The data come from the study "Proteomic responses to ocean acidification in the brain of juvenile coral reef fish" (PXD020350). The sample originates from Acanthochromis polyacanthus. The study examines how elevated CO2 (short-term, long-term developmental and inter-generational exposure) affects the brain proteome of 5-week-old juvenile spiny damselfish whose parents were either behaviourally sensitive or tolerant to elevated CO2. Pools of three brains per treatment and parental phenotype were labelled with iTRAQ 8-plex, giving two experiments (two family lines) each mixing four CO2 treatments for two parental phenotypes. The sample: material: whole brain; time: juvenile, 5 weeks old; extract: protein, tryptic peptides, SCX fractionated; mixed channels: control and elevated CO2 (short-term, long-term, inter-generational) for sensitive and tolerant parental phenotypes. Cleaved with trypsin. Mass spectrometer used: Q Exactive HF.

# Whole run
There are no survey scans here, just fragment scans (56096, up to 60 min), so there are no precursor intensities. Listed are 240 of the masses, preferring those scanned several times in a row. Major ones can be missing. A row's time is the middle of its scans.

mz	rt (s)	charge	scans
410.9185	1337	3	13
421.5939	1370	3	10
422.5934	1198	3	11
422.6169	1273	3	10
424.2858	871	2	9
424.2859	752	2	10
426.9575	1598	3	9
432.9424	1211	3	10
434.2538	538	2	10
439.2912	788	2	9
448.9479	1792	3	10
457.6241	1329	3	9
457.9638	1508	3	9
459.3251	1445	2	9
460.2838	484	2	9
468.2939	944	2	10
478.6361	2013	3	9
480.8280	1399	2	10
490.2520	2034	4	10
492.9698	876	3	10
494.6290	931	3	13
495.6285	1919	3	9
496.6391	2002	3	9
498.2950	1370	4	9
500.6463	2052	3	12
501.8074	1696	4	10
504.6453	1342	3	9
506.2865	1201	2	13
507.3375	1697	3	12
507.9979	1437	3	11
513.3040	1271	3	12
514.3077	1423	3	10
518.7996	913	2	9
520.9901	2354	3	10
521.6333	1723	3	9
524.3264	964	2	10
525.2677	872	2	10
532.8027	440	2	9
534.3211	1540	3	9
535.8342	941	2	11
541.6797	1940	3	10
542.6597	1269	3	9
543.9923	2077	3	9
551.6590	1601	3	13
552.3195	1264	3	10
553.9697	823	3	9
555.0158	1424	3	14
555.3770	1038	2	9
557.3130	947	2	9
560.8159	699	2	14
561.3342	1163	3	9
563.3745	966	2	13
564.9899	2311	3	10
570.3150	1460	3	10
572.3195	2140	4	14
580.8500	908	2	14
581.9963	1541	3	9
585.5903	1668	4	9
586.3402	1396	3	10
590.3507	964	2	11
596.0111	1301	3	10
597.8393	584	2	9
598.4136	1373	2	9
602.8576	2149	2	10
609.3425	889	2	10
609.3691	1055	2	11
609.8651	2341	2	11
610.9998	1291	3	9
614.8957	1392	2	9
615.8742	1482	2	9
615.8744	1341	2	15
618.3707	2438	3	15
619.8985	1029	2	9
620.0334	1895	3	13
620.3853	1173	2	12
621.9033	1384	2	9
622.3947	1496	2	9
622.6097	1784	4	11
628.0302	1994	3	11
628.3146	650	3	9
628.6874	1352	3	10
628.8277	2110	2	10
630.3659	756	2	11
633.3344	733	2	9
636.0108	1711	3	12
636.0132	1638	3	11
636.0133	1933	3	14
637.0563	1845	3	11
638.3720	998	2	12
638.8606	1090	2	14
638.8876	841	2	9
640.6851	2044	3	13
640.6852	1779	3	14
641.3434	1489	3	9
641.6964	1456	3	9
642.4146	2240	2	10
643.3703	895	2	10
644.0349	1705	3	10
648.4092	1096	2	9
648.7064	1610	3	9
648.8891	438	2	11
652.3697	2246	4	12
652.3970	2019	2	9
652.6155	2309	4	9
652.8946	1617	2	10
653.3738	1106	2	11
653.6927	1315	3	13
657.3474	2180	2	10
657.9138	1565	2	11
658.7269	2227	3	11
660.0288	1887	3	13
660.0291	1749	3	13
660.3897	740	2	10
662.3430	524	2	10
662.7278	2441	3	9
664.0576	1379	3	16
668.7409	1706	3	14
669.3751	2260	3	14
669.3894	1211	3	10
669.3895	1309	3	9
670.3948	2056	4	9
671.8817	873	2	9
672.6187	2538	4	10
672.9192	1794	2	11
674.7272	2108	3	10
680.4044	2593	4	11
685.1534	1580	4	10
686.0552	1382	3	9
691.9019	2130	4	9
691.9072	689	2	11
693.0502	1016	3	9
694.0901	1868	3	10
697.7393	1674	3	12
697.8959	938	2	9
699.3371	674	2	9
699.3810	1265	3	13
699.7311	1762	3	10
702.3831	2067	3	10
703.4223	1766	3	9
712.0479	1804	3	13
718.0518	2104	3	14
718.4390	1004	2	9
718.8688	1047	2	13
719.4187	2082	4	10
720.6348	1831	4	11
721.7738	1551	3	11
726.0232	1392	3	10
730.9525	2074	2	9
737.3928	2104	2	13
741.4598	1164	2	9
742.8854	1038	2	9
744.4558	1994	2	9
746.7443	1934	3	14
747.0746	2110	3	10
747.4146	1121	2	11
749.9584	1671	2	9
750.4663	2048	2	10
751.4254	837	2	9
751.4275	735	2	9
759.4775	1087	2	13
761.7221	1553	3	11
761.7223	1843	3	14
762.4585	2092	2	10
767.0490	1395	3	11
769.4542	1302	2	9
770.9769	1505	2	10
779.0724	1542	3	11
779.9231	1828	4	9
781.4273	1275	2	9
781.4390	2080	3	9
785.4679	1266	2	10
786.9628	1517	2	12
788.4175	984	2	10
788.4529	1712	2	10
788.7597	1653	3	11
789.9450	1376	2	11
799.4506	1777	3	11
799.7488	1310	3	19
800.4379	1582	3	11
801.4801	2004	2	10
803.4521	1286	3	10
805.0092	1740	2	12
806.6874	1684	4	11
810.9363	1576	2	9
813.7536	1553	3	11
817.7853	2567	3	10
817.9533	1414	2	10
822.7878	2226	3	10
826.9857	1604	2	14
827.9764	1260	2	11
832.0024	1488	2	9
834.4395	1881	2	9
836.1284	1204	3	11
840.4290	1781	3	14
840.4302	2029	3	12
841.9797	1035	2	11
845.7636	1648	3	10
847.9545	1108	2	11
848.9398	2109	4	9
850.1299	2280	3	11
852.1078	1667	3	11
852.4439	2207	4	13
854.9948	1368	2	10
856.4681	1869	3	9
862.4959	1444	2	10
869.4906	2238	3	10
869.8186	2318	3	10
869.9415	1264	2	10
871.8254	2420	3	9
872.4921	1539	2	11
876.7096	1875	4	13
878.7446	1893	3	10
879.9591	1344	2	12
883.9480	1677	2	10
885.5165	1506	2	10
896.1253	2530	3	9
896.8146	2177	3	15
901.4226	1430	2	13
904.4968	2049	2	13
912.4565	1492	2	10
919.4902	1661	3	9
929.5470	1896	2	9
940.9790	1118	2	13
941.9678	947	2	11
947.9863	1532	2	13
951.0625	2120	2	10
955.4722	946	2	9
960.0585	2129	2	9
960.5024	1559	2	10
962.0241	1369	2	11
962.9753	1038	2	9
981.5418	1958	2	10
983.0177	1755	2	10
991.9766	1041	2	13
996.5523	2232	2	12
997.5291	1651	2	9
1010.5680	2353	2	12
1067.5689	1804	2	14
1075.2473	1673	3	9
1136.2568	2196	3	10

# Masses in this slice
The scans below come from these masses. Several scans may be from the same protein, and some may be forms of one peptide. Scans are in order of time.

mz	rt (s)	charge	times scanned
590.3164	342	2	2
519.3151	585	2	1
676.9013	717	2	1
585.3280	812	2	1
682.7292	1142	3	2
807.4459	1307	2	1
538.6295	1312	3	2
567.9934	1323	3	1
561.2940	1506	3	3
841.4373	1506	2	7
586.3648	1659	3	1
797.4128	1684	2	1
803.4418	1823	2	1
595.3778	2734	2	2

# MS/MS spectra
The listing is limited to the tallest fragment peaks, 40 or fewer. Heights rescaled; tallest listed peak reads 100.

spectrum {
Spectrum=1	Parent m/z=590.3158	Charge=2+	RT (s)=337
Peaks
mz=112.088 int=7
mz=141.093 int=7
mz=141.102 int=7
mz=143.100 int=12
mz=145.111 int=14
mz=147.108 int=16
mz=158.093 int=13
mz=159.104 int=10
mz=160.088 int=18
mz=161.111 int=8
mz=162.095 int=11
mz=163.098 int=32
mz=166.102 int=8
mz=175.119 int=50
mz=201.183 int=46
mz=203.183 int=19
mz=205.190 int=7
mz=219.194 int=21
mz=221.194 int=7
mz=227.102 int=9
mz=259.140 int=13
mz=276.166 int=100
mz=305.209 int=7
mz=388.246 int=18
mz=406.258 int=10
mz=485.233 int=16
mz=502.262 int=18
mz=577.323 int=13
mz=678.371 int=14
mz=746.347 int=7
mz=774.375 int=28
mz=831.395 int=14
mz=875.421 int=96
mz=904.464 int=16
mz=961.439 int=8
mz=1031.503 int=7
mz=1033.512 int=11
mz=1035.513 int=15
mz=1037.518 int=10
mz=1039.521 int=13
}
Top hit: (itraq8)-TGNTPETR (99%)
Source protein: Splicing factor 3B subunit 6 (A0A3Q1FX96)
Annotation:
175.119  y1
276.166  y2
502.262  y4
774.375  y7
406.258  b1
577.323  b3
678.371  b4
904.464  b6
158.093  y1-NH3
259.140  y2-NH3
485.233  y4-NH3
112.088  immonium R-NH3

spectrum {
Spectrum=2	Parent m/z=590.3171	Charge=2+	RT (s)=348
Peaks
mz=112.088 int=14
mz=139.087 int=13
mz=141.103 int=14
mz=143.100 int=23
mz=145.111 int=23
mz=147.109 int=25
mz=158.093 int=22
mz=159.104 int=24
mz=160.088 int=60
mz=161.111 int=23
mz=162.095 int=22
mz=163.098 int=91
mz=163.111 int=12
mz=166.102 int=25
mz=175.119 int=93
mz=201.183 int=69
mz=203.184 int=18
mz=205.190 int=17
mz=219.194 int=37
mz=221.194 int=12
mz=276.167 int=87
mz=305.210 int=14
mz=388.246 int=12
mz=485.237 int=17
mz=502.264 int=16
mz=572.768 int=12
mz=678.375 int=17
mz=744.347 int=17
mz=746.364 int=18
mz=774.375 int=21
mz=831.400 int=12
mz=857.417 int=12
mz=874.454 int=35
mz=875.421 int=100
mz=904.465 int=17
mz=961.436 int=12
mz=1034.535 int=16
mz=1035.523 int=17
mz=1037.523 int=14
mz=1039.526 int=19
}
The same precursor as scan 1 and at about the same time. The peaks in common include that scan's b4, b6, y1, y2, y4 and y7.
Top hit: (itraq8)-TGNTPETR (99%)
Source protein: Splicing factor 3B subunit 6 (A0A3Q1FX96)
Annotation:
175.119  y1
276.167  y2
502.264  y4
774.375  y7
678.375  b4
904.465  b6
158.093  y1-NH3
485.237  y4-NH3
112.088  immonium R-NH3
305.210  whole tag

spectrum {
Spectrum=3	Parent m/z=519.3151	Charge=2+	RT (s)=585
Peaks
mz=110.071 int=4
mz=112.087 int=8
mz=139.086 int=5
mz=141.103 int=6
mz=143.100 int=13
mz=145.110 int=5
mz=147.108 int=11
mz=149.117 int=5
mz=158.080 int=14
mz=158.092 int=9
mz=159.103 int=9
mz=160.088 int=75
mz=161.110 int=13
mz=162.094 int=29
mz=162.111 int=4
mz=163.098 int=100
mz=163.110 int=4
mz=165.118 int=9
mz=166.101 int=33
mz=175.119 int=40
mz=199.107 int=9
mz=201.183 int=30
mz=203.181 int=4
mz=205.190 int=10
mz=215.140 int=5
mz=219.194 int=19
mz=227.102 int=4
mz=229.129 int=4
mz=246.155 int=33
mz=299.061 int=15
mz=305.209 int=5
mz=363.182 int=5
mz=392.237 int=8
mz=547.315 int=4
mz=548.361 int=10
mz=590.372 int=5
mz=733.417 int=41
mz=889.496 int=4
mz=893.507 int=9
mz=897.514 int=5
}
Top hit: (itraq8)-SVVTTAR (98%)
Source protein: SWI/SNF-related matrix-associated actin-dependent regulator of chromatin subfamily E member 1 (A0A3Q1GRT5)
Annotation:
175.119  y1
246.155  y2
547.315  y5
392.237  b1
590.372  b3
158.092  y1-NH3
229.129  y2-NH3
112.087  immonium R-NH3
305.209  whole tag

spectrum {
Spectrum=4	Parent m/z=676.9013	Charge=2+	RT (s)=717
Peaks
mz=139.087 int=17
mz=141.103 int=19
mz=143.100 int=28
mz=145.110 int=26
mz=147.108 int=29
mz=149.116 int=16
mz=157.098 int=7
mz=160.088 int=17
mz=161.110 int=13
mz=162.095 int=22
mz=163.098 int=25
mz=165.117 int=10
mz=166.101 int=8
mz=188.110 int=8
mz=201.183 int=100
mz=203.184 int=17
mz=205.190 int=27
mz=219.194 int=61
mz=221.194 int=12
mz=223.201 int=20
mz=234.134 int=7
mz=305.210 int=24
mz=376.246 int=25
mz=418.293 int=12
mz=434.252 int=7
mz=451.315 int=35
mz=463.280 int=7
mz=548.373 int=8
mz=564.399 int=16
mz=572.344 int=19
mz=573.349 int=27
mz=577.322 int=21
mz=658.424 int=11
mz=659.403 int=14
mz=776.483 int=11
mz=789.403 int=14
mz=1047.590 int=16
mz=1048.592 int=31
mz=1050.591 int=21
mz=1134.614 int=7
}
Top hit: (itraq8)-ASNPDLK(itraq8) (99%)
Source protein: SWI/SNF-related matrix-associated actin-dependent regulator of chromatin subfamily E member 1 (A0A3Q1GRT5)
Annotation:
451.315  y1
564.399  y2
776.483  y4
376.246  b1
463.280  b2
577.322  b3
789.403  b5
305.210  whole tag

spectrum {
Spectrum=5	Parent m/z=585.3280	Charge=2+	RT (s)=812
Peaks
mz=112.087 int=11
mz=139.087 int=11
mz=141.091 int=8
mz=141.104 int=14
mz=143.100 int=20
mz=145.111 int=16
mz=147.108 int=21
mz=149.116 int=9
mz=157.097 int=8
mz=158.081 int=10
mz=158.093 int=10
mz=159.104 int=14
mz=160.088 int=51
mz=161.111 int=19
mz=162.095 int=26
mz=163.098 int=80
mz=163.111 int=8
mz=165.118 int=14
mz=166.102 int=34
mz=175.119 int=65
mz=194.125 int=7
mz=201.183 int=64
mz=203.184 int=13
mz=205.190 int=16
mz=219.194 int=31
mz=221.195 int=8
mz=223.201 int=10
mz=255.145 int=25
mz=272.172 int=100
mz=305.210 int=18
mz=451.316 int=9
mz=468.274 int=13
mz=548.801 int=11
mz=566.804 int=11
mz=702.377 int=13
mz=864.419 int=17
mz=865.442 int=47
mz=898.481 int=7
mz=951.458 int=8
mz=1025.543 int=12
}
Top hit: (itraq8)-YTVTEPR (98%)
Source protein: Cytochrome c oxidase subunit 6C (A0A3Q1G1L1)
Annotation:
175.119  y1
272.172  y2
702.377  y6
468.274  b1
898.481  b5
158.093  y1-NH3
255.145  y2-NH3
112.087  immonium R-NH3
305.210  whole tag

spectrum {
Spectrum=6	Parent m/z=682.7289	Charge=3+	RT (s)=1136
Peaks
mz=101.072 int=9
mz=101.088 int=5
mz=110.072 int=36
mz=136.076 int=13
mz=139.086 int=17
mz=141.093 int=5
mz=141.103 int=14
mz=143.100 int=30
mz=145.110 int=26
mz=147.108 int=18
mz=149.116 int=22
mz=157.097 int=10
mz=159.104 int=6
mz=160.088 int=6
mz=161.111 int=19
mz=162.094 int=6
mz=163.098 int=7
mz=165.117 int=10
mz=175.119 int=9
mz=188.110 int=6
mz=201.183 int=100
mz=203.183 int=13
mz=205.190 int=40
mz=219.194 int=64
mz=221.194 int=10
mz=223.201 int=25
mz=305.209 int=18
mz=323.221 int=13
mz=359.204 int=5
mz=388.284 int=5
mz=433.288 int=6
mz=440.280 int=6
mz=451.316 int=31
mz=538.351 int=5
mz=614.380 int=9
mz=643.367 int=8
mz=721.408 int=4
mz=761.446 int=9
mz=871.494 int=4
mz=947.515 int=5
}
Top hit: (itraq8)-K(itraq8)QAYADFYK(itraq8) (90%)
Source protein: Cytochrome c oxidase subunit 6C (A0A3Q1G1L1)
Annotation:
451.316  y1
614.380  y2
761.446  y3
947.515  y5
433.288  b2^2+
643.367  b6^2+
101.072  immonium Q
136.076  immonium Y
305.209  whole tag

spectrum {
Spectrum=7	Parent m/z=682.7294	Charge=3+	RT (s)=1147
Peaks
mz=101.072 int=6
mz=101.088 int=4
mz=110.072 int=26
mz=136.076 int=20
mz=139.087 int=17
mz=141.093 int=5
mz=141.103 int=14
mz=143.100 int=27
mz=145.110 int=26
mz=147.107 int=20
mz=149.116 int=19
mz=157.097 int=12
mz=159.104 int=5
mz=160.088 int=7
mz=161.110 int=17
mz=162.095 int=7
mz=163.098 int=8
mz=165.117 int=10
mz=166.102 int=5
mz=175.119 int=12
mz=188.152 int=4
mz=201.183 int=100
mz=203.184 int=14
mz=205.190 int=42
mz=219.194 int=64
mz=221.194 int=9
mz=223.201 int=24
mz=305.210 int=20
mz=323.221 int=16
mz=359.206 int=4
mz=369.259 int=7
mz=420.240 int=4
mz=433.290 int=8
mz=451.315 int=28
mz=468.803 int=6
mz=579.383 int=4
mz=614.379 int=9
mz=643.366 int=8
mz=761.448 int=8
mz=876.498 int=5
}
The same precursor as scan 6 and at about the same time. The peaks in common include scan 6's b2^2+, b6^2+, y1, y2 and y3.
Top hit: (itraq8)-K(itraq8)QAYADFYK(itraq8) (90%)
Source protein: Cytochrome c oxidase subunit 6C (A0A3Q1G1L1)
Annotation:
451.315  y1
614.379  y2
761.448  y3
369.259  b1^2+
433.290  b2^2+
468.803  b3^2+
643.366  b6^2+
101.072  immonium Q
136.076  immonium Y
305.210  whole tag

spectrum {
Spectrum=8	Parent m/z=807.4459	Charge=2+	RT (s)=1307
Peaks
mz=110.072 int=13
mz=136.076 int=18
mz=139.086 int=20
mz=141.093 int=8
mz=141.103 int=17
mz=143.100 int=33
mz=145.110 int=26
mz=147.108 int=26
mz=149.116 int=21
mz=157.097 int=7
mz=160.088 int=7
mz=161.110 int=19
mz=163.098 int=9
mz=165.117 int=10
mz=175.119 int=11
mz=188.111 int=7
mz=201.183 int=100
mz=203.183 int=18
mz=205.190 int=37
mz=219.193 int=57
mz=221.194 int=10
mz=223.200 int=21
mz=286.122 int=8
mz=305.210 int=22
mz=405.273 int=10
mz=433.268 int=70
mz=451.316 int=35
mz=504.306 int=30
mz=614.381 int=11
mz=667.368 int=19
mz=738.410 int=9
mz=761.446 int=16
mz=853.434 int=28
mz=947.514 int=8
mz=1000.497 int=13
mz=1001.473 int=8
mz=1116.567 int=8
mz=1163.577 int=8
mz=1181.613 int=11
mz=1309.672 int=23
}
Relative to scan 6, the neutral mass is about 432.29 Da lighter. Shared peaks include that scan's y1, y2, y3 and y5.
Top hit: (itraq8)-QAYADFYK(itraq8) (99%)
Source protein: Cytochrome c oxidase subunit 6C (A0A3Q1G1L1)
Annotation:
451.316  y1
614.381  y2
761.446  y3
947.514  y5
1181.613  y7
433.268  b1
504.306  b2
667.368  b3
738.410  b4
853.434  b5
1000.497  b6
1163.577  b7
405.273  a1
136.076  immonium Y
305.210  whole tag

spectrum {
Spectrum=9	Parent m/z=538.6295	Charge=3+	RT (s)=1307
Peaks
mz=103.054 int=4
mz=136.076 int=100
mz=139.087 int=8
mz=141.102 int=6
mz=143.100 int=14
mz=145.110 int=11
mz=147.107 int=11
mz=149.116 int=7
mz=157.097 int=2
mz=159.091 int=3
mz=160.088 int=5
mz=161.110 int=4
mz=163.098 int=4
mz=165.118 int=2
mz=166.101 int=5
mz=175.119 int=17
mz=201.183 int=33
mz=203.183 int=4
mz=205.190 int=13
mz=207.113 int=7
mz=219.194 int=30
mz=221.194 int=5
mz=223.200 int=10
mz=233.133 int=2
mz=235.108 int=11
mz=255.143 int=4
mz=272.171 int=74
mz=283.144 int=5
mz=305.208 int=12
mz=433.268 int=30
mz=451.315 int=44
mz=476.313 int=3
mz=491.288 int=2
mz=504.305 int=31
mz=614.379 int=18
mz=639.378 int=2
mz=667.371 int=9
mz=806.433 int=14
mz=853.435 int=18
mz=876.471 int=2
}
The same neutral mass as scan 8, in a different charge state and at about the same time. Recurring here: scan 8's b1, b2, b3, b5, y1 and y2.
Top hit: (itraq8)-QAYADFYK(itraq8) (99%)
Source protein: Cytochrome c oxidase subunit 6C (A0A3Q1G1L1)
Annotation:
451.315  y1
614.379  y2
876.471  y4
433.268  b1
504.305  b2
667.371  b3
853.435  b5
476.313  a2
639.378  a3
207.113  internal-AY-CO
235.108  internal-AY
136.076  immonium Y
305.208  whole tag

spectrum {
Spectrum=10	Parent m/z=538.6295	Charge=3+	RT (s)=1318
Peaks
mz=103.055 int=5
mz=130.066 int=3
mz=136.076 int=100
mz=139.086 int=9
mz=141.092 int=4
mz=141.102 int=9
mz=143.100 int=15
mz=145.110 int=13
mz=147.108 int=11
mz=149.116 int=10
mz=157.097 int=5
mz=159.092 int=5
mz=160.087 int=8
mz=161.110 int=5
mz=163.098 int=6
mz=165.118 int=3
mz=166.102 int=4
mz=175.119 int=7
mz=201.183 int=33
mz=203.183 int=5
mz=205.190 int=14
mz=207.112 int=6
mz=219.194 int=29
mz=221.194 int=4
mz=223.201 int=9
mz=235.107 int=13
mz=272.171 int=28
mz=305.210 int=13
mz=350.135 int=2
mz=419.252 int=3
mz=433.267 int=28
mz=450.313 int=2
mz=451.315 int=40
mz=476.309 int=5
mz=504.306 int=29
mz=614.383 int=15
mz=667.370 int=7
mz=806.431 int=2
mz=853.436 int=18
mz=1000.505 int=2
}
The same precursor as scan 9 and at about the same time. Recurring here: that scan's b1, b2, b3, b5, y1 and y2.
Top hit: (itraq8)-QAYADFYK(itraq8) (99%)
Source protein: Cytochrome c oxidase subunit 6C (A0A3Q1G1L1)
Annotation:
451.315  y1
614.383  y2
433.267  b1
504.306  b2
667.370  b3
853.436  b5
1000.505  b6
476.309  a2
207.112  internal-AY-CO
235.107  internal-AY
350.135  internal-YAD
136.076  immonium Y
305.210  whole tag

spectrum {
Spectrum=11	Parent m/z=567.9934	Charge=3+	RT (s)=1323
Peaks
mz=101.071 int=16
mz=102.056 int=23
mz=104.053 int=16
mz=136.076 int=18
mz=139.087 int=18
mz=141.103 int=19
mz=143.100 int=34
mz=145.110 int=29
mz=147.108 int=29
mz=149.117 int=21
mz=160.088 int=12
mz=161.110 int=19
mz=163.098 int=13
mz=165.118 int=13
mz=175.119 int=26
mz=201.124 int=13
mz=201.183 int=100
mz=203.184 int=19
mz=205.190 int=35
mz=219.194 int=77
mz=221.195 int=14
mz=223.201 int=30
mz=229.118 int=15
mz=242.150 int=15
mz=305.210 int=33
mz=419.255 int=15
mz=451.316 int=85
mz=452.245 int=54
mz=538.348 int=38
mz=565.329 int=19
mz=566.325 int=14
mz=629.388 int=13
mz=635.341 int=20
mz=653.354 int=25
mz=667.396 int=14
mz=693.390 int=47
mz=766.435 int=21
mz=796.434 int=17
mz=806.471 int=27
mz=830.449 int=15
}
Top hit: (itraq8)-M(ox)LQLVEESK(itraq8) picked at isotope +1 (90%); else (itraq8)-NFSIVEQEK(itraq8) (5%)
Source protein: Multifunctional fusion protein (A0A3Q1FBZ5)
Annotation, assuming the first:
451.316  y1
538.348  y2
667.396  y3
796.434  y4
452.245  b1
565.329  b2
693.390  b3
806.471  b4
629.388  b3-CH4SO
101.071  immonium Q
102.056  immonium E
104.053  immonium M
305.210  whole tag

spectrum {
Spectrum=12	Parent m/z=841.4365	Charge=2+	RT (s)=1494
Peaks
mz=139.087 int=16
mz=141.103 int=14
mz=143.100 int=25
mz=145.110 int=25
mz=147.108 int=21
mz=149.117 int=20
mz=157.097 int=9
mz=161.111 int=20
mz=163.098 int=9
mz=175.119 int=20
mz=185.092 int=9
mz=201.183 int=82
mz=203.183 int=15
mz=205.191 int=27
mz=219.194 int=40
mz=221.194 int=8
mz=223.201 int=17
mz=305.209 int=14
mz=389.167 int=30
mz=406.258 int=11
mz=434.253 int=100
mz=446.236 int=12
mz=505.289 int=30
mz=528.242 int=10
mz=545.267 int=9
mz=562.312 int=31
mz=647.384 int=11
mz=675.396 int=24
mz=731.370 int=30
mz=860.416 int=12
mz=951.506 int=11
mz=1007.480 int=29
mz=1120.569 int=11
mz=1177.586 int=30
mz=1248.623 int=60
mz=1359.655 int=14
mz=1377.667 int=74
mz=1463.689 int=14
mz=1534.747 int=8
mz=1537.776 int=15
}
Top hit: (itraq8)-EAGIFESVRPSGE (99%)
Source protein: Cytochrome c oxidase subunit 6C (A0A3Q1G1L1)
Annotation:
389.167  y4
545.267  y5
731.370  y7
860.416  y8
1007.480  y9
1120.569  y10
1177.586  y11
1248.623  y12
434.253  b1
505.289  b2
562.312  b3
675.396  b4
951.506  b6
528.242  y5-NH3
406.258  a1
157.097  internal-PS-CO
185.092  internal-PS

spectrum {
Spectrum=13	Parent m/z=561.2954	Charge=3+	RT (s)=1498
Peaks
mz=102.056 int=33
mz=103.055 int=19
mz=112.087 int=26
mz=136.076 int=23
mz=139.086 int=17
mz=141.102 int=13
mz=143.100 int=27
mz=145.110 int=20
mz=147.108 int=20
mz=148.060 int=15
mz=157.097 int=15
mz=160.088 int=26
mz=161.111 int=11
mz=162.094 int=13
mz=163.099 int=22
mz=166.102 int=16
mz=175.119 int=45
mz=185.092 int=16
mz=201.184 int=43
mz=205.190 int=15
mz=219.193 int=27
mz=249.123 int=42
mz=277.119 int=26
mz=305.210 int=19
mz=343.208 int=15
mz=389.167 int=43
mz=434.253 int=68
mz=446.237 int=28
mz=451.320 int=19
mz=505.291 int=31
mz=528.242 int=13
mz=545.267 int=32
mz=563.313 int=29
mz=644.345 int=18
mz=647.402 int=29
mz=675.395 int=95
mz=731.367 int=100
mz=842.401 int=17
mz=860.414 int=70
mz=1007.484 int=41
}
The same neutral mass as scan 12, in a different charge state and at about the same time. The peaks in common include scan 12's b1, b2, b4, y4, y5, y7, y8 and y9.
Top hit: (itraq8)-EAGIFESVRPSGE (99%)
Source protein: Cytochrome c oxidase subunit 6C (A0A3Q1G1L1)
Annotation:
148.060  y1
389.167  y4
545.267  y5
644.345  y6
731.367  y7
860.414  y8
1007.484  y9
434.253  b1
505.291  b2
675.395  b4
528.242  y5-NH3
842.401  y8-H2O
647.402  a4
157.097  internal-PS-CO
185.092  internal-PS
249.123  internal-FE-CO
277.119  internal-FE
343.208  internal-SVR
102.056  immonium E
112.087  immonium R-NH3
305.210  whole tag

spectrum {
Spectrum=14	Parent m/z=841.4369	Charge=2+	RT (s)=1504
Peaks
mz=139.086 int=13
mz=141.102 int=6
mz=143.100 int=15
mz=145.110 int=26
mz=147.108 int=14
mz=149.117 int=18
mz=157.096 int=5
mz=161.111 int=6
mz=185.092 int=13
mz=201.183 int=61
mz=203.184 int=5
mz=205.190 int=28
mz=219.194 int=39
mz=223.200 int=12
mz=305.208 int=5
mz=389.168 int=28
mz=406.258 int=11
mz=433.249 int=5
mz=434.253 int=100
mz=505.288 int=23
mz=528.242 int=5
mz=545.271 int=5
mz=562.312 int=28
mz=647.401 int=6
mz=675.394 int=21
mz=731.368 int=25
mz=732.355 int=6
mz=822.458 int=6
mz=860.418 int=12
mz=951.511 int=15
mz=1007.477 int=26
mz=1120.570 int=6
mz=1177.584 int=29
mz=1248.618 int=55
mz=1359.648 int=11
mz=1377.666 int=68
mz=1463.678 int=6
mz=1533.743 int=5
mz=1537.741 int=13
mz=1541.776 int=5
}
The same precursor as scan 12 and at about the same time. The peaks in common include that scan's y4, y5, y7, y8, y9, y10, y11 and y12.
Top hit: (itraq8)-EAGIFESVRPSGE (99%)
Source protein: Cytochrome c oxidase subunit 6C (A0A3Q1G1L1)
Annotation:
389.168  y4
545.271  y5
731.368  y7
860.418  y8
1007.477  y9
1120.570  y10
1177.584  y11
1248.618  y12
434.253  b1
505.288  b2
562.312  b3
675.394  b4
822.458  b5
951.511  b6
528.242  y5-NH3
406.258  a1
647.401  a4
157.096  internal-PS-CO
185.092  internal-PS

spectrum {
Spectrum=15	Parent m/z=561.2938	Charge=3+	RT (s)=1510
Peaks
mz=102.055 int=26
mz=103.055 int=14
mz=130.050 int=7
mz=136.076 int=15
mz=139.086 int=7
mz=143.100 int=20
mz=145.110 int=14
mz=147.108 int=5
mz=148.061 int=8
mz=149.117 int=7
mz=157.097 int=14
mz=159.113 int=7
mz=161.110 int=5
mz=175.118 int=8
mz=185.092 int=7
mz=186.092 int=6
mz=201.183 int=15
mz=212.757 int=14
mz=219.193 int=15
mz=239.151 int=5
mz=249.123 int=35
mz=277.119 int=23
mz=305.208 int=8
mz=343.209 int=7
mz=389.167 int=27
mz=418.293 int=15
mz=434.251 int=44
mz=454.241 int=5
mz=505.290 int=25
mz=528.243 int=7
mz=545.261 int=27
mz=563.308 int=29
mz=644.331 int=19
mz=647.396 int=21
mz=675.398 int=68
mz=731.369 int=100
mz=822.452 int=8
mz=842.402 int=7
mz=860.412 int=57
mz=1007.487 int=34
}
The same neutral mass as scan 14, at another charge and at about the same time. Shared peaks include scan 14's b2, b4, b5, y4, y5, y7, y8 and y9.
Top hit: (itraq8)-EAGIFESVRPSGE (99%)
Source protein: Cytochrome c oxidase subunit 6C (A0A3Q1G1L1)
Annotation:
148.061  y1
389.167  y4
545.261  y5
644.331  y6
731.369  y7
860.412  y8
1007.487  y9
434.251  b1
505.290  b2
675.398  b4
822.452  b5
130.050  y1-H2O
528.243  y5-NH3
842.402  y8-H2O
157.097  internal-PS-CO
185.092  internal-PS
249.123  internal-FE-CO
277.119  internal-FE
343.209  internal-SVR
102.055  immonium E

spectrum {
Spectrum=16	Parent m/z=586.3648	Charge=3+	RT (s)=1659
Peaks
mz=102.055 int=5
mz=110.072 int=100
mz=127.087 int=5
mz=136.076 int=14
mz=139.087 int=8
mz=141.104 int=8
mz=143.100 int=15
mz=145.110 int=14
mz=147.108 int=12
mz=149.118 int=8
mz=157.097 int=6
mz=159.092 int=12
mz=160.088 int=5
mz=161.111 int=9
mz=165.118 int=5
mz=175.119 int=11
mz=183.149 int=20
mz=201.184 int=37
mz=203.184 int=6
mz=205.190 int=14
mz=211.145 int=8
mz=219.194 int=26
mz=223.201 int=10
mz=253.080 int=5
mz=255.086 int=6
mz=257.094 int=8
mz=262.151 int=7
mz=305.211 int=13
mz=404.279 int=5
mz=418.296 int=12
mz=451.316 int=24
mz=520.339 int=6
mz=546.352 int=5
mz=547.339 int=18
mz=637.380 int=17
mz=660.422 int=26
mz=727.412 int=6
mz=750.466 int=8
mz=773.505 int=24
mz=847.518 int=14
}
Top hit: (itraq8)-LELLHPLGEK(itraq8) (99%)
Source protein: Methylmalonyl-CoA epimerase, mitochondrial (A0A3Q1G0M9)
Annotation:
451.316  y1
637.380  y3
750.466  y4
847.518  y5
418.296  b1
547.339  b2
660.422  b3
773.505  b4
183.149  internal-PL-CO
211.145  internal-PL
102.055  immonium E
110.072  immonium H
305.211  whole tag

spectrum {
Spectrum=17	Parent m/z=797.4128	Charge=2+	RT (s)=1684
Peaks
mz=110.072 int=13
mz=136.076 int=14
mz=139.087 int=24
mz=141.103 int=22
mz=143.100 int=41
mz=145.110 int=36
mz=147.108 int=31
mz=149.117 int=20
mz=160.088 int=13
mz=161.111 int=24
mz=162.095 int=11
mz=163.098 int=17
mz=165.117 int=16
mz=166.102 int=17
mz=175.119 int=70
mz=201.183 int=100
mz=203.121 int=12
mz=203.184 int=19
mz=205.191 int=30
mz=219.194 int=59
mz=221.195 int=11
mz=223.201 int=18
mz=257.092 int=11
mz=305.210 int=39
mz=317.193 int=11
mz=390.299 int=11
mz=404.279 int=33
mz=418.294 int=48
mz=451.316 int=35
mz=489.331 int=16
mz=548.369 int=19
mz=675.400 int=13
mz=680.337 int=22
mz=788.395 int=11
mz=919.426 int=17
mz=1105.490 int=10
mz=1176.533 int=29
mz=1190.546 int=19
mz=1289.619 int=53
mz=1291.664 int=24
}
Top hit: (itraq8)-LAADMAAAEEAAR (99%)
Source protein: SWI/SNF-related matrix-associated actin-dependent regulator of chromatin subfamily E member 1 (A0A3Q1GRT5)
Annotation:
175.119  y1
317.193  y3
788.395  y8
919.426  y9
1105.490  y11
1176.533  y12
418.294  b1
489.331  b2
675.400  b4
390.299  a1

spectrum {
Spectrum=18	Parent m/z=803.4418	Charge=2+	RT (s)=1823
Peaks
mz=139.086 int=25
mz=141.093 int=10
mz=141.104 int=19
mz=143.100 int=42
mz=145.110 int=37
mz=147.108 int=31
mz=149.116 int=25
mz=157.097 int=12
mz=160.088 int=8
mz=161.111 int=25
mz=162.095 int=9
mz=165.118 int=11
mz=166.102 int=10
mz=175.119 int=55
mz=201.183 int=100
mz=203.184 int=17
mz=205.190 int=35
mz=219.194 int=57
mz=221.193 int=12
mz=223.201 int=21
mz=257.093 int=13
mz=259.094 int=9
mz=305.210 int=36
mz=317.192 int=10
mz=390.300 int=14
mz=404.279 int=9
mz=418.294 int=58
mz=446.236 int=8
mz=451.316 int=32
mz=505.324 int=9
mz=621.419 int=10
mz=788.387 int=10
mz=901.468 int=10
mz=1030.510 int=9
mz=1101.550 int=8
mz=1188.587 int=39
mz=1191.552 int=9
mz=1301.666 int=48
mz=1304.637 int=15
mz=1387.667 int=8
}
Top hit: (itraq8)-ISAEIAAAEEAAR (99%)
Source protein: a variant or close relative of SWI/SNF-related matrix-associated actin-dependent regulator of chromatin subfamily E member 1 (A0A3Q1GRT5)
Annotation:
175.119  y1
317.192  y3
446.236  y4
788.387  y8
901.468  y9
1030.510  y10
1101.550  y11
1188.587  y12
418.294  b1
505.324  b2
390.300  a1
305.210  whole tag

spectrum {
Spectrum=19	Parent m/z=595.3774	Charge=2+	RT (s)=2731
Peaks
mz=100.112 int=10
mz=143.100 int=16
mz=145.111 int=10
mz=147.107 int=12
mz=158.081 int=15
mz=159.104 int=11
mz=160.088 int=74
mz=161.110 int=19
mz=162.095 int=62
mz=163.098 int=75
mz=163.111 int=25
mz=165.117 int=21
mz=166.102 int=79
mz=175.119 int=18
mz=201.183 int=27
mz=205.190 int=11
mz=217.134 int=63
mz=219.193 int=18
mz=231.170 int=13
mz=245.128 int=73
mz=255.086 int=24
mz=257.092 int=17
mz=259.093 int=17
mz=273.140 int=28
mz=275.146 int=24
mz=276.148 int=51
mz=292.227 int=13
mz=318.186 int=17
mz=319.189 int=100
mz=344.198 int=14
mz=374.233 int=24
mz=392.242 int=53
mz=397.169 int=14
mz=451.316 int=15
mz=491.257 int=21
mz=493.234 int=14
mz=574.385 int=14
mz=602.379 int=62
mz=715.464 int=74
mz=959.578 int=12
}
Top hit: (itraq8)-SPILPFVL (98%)
Source protein: Trans-2,3-enoyl-CoA reductase b (A0A3Q1GDN1)
Annotation:
231.170  y2
392.242  b1
602.379  b3
715.464  b4
959.578  b6
574.385  a3

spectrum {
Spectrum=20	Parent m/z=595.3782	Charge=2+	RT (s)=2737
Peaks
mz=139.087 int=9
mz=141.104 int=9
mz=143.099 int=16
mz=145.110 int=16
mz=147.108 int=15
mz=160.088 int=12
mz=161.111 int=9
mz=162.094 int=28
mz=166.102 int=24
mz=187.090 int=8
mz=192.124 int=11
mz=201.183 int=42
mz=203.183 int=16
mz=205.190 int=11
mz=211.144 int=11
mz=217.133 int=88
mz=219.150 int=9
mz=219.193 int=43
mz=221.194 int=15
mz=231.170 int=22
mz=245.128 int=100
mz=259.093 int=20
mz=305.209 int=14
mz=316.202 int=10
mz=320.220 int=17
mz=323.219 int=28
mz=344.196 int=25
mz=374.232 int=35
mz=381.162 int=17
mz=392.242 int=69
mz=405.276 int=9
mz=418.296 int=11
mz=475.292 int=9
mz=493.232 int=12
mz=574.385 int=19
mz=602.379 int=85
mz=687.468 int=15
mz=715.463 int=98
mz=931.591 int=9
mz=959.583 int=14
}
Same precursor as scan 19 and at about the same time. Shared peaks include that scan's b1, b3, b4, b6 and y2.
Top hit: (itraq8)-SPILPFVL (98%)
Source protein: Trans-2,3-enoyl-CoA reductase b (A0A3Q1GDN1)
Annotation:
231.170  y2
475.292  y4
392.242  b1
602.379  b3
715.463  b4
959.583  b6
574.385  a3
687.468  a4
931.591  a6
344.196  internal-PFV
305.209  whole tag

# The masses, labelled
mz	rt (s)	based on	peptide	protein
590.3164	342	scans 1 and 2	(itraq8)-TGNTPETR	Splicing factor 3B subunit 6 (A0A3Q1FX96)
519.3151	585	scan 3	(itraq8)-SVVTTAR	SWI/SNF-related matrix-associated actin-dependent regulator of chromatin subfamily E member 1 (A0A3Q1GRT5)
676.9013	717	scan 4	(itraq8)-ASNPDLK(itraq8)	SWI/SNF-related matrix-associated actin-dependent regulator of chromatin subfamily E member 1 (A0A3Q1GRT5)
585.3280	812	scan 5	(itraq8)-YTVTEPR	Cytochrome c oxidase subunit 6C (A0A3Q1G1L1)
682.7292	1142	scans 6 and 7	(itraq8)-K(itraq8)QAYADFYK(itraq8)	Cytochrome c oxidase subunit 6C (A0A3Q1G1L1)
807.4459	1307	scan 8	(itraq8)-QAYADFYK(itraq8)	Cytochrome c oxidase subunit 6C (A0A3Q1G1L1)
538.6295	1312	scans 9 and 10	(itraq8)-QAYADFYK(itraq8)	Cytochrome c oxidase subunit 6C (A0A3Q1G1L1)
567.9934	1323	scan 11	(itraq8)-M(ox)LQLVEESK(itraq8) picked at isotope +1	Multifunctional fusion protein (A0A3Q1FBZ5)
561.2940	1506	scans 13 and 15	(itraq8)-EAGIFESVRPSGE	Cytochrome c oxidase subunit 6C (A0A3Q1G1L1)
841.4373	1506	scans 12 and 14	(itraq8)-EAGIFESVRPSGE	Cytochrome c oxidase subunit 6C (A0A3Q1G1L1)
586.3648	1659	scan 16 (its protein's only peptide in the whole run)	(itraq8)-LELLHPLGEK(itraq8)	Methylmalonyl-CoA epimerase, mitochondrial (A0A3Q1G0M9) (rests on one peptide)
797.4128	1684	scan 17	(itraq8)-LAADMAAAEEAAR	SWI/SNF-related matrix-associated actin-dependent regulator of chromatin subfamily E member 1 (A0A3Q1GRT5)
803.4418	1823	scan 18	(itraq8)-ISAEIAAAEEAAR	a variant or close relative of SWI/SNF-related matrix-associated actin-dependent regulator of chromatin subfamily E member 1 (A0A3Q1GRT5)
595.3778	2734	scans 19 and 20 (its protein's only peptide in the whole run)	(itraq8)-SPILPFVL	Trans-2,3-enoyl-CoA reductase b (A0A3Q1GDN1) (rests on one peptide)

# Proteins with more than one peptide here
- Scans 3, 4, 17 and 18: 4 peptides of SWI/SNF-related matrix-associated actin-dependent regulator of chromatin subfamily E member 1 (A0A3Q1GRT5) or of its close relatives.
- Scans 5, 6, 7, 8, 9, 10, 12, 13, 14 and 15: 4 peptides of Cytochrome c oxidase subunit 6C (A0A3Q1G1L1). These scans cover residues 36-51 and 64-76 of its 76 residues.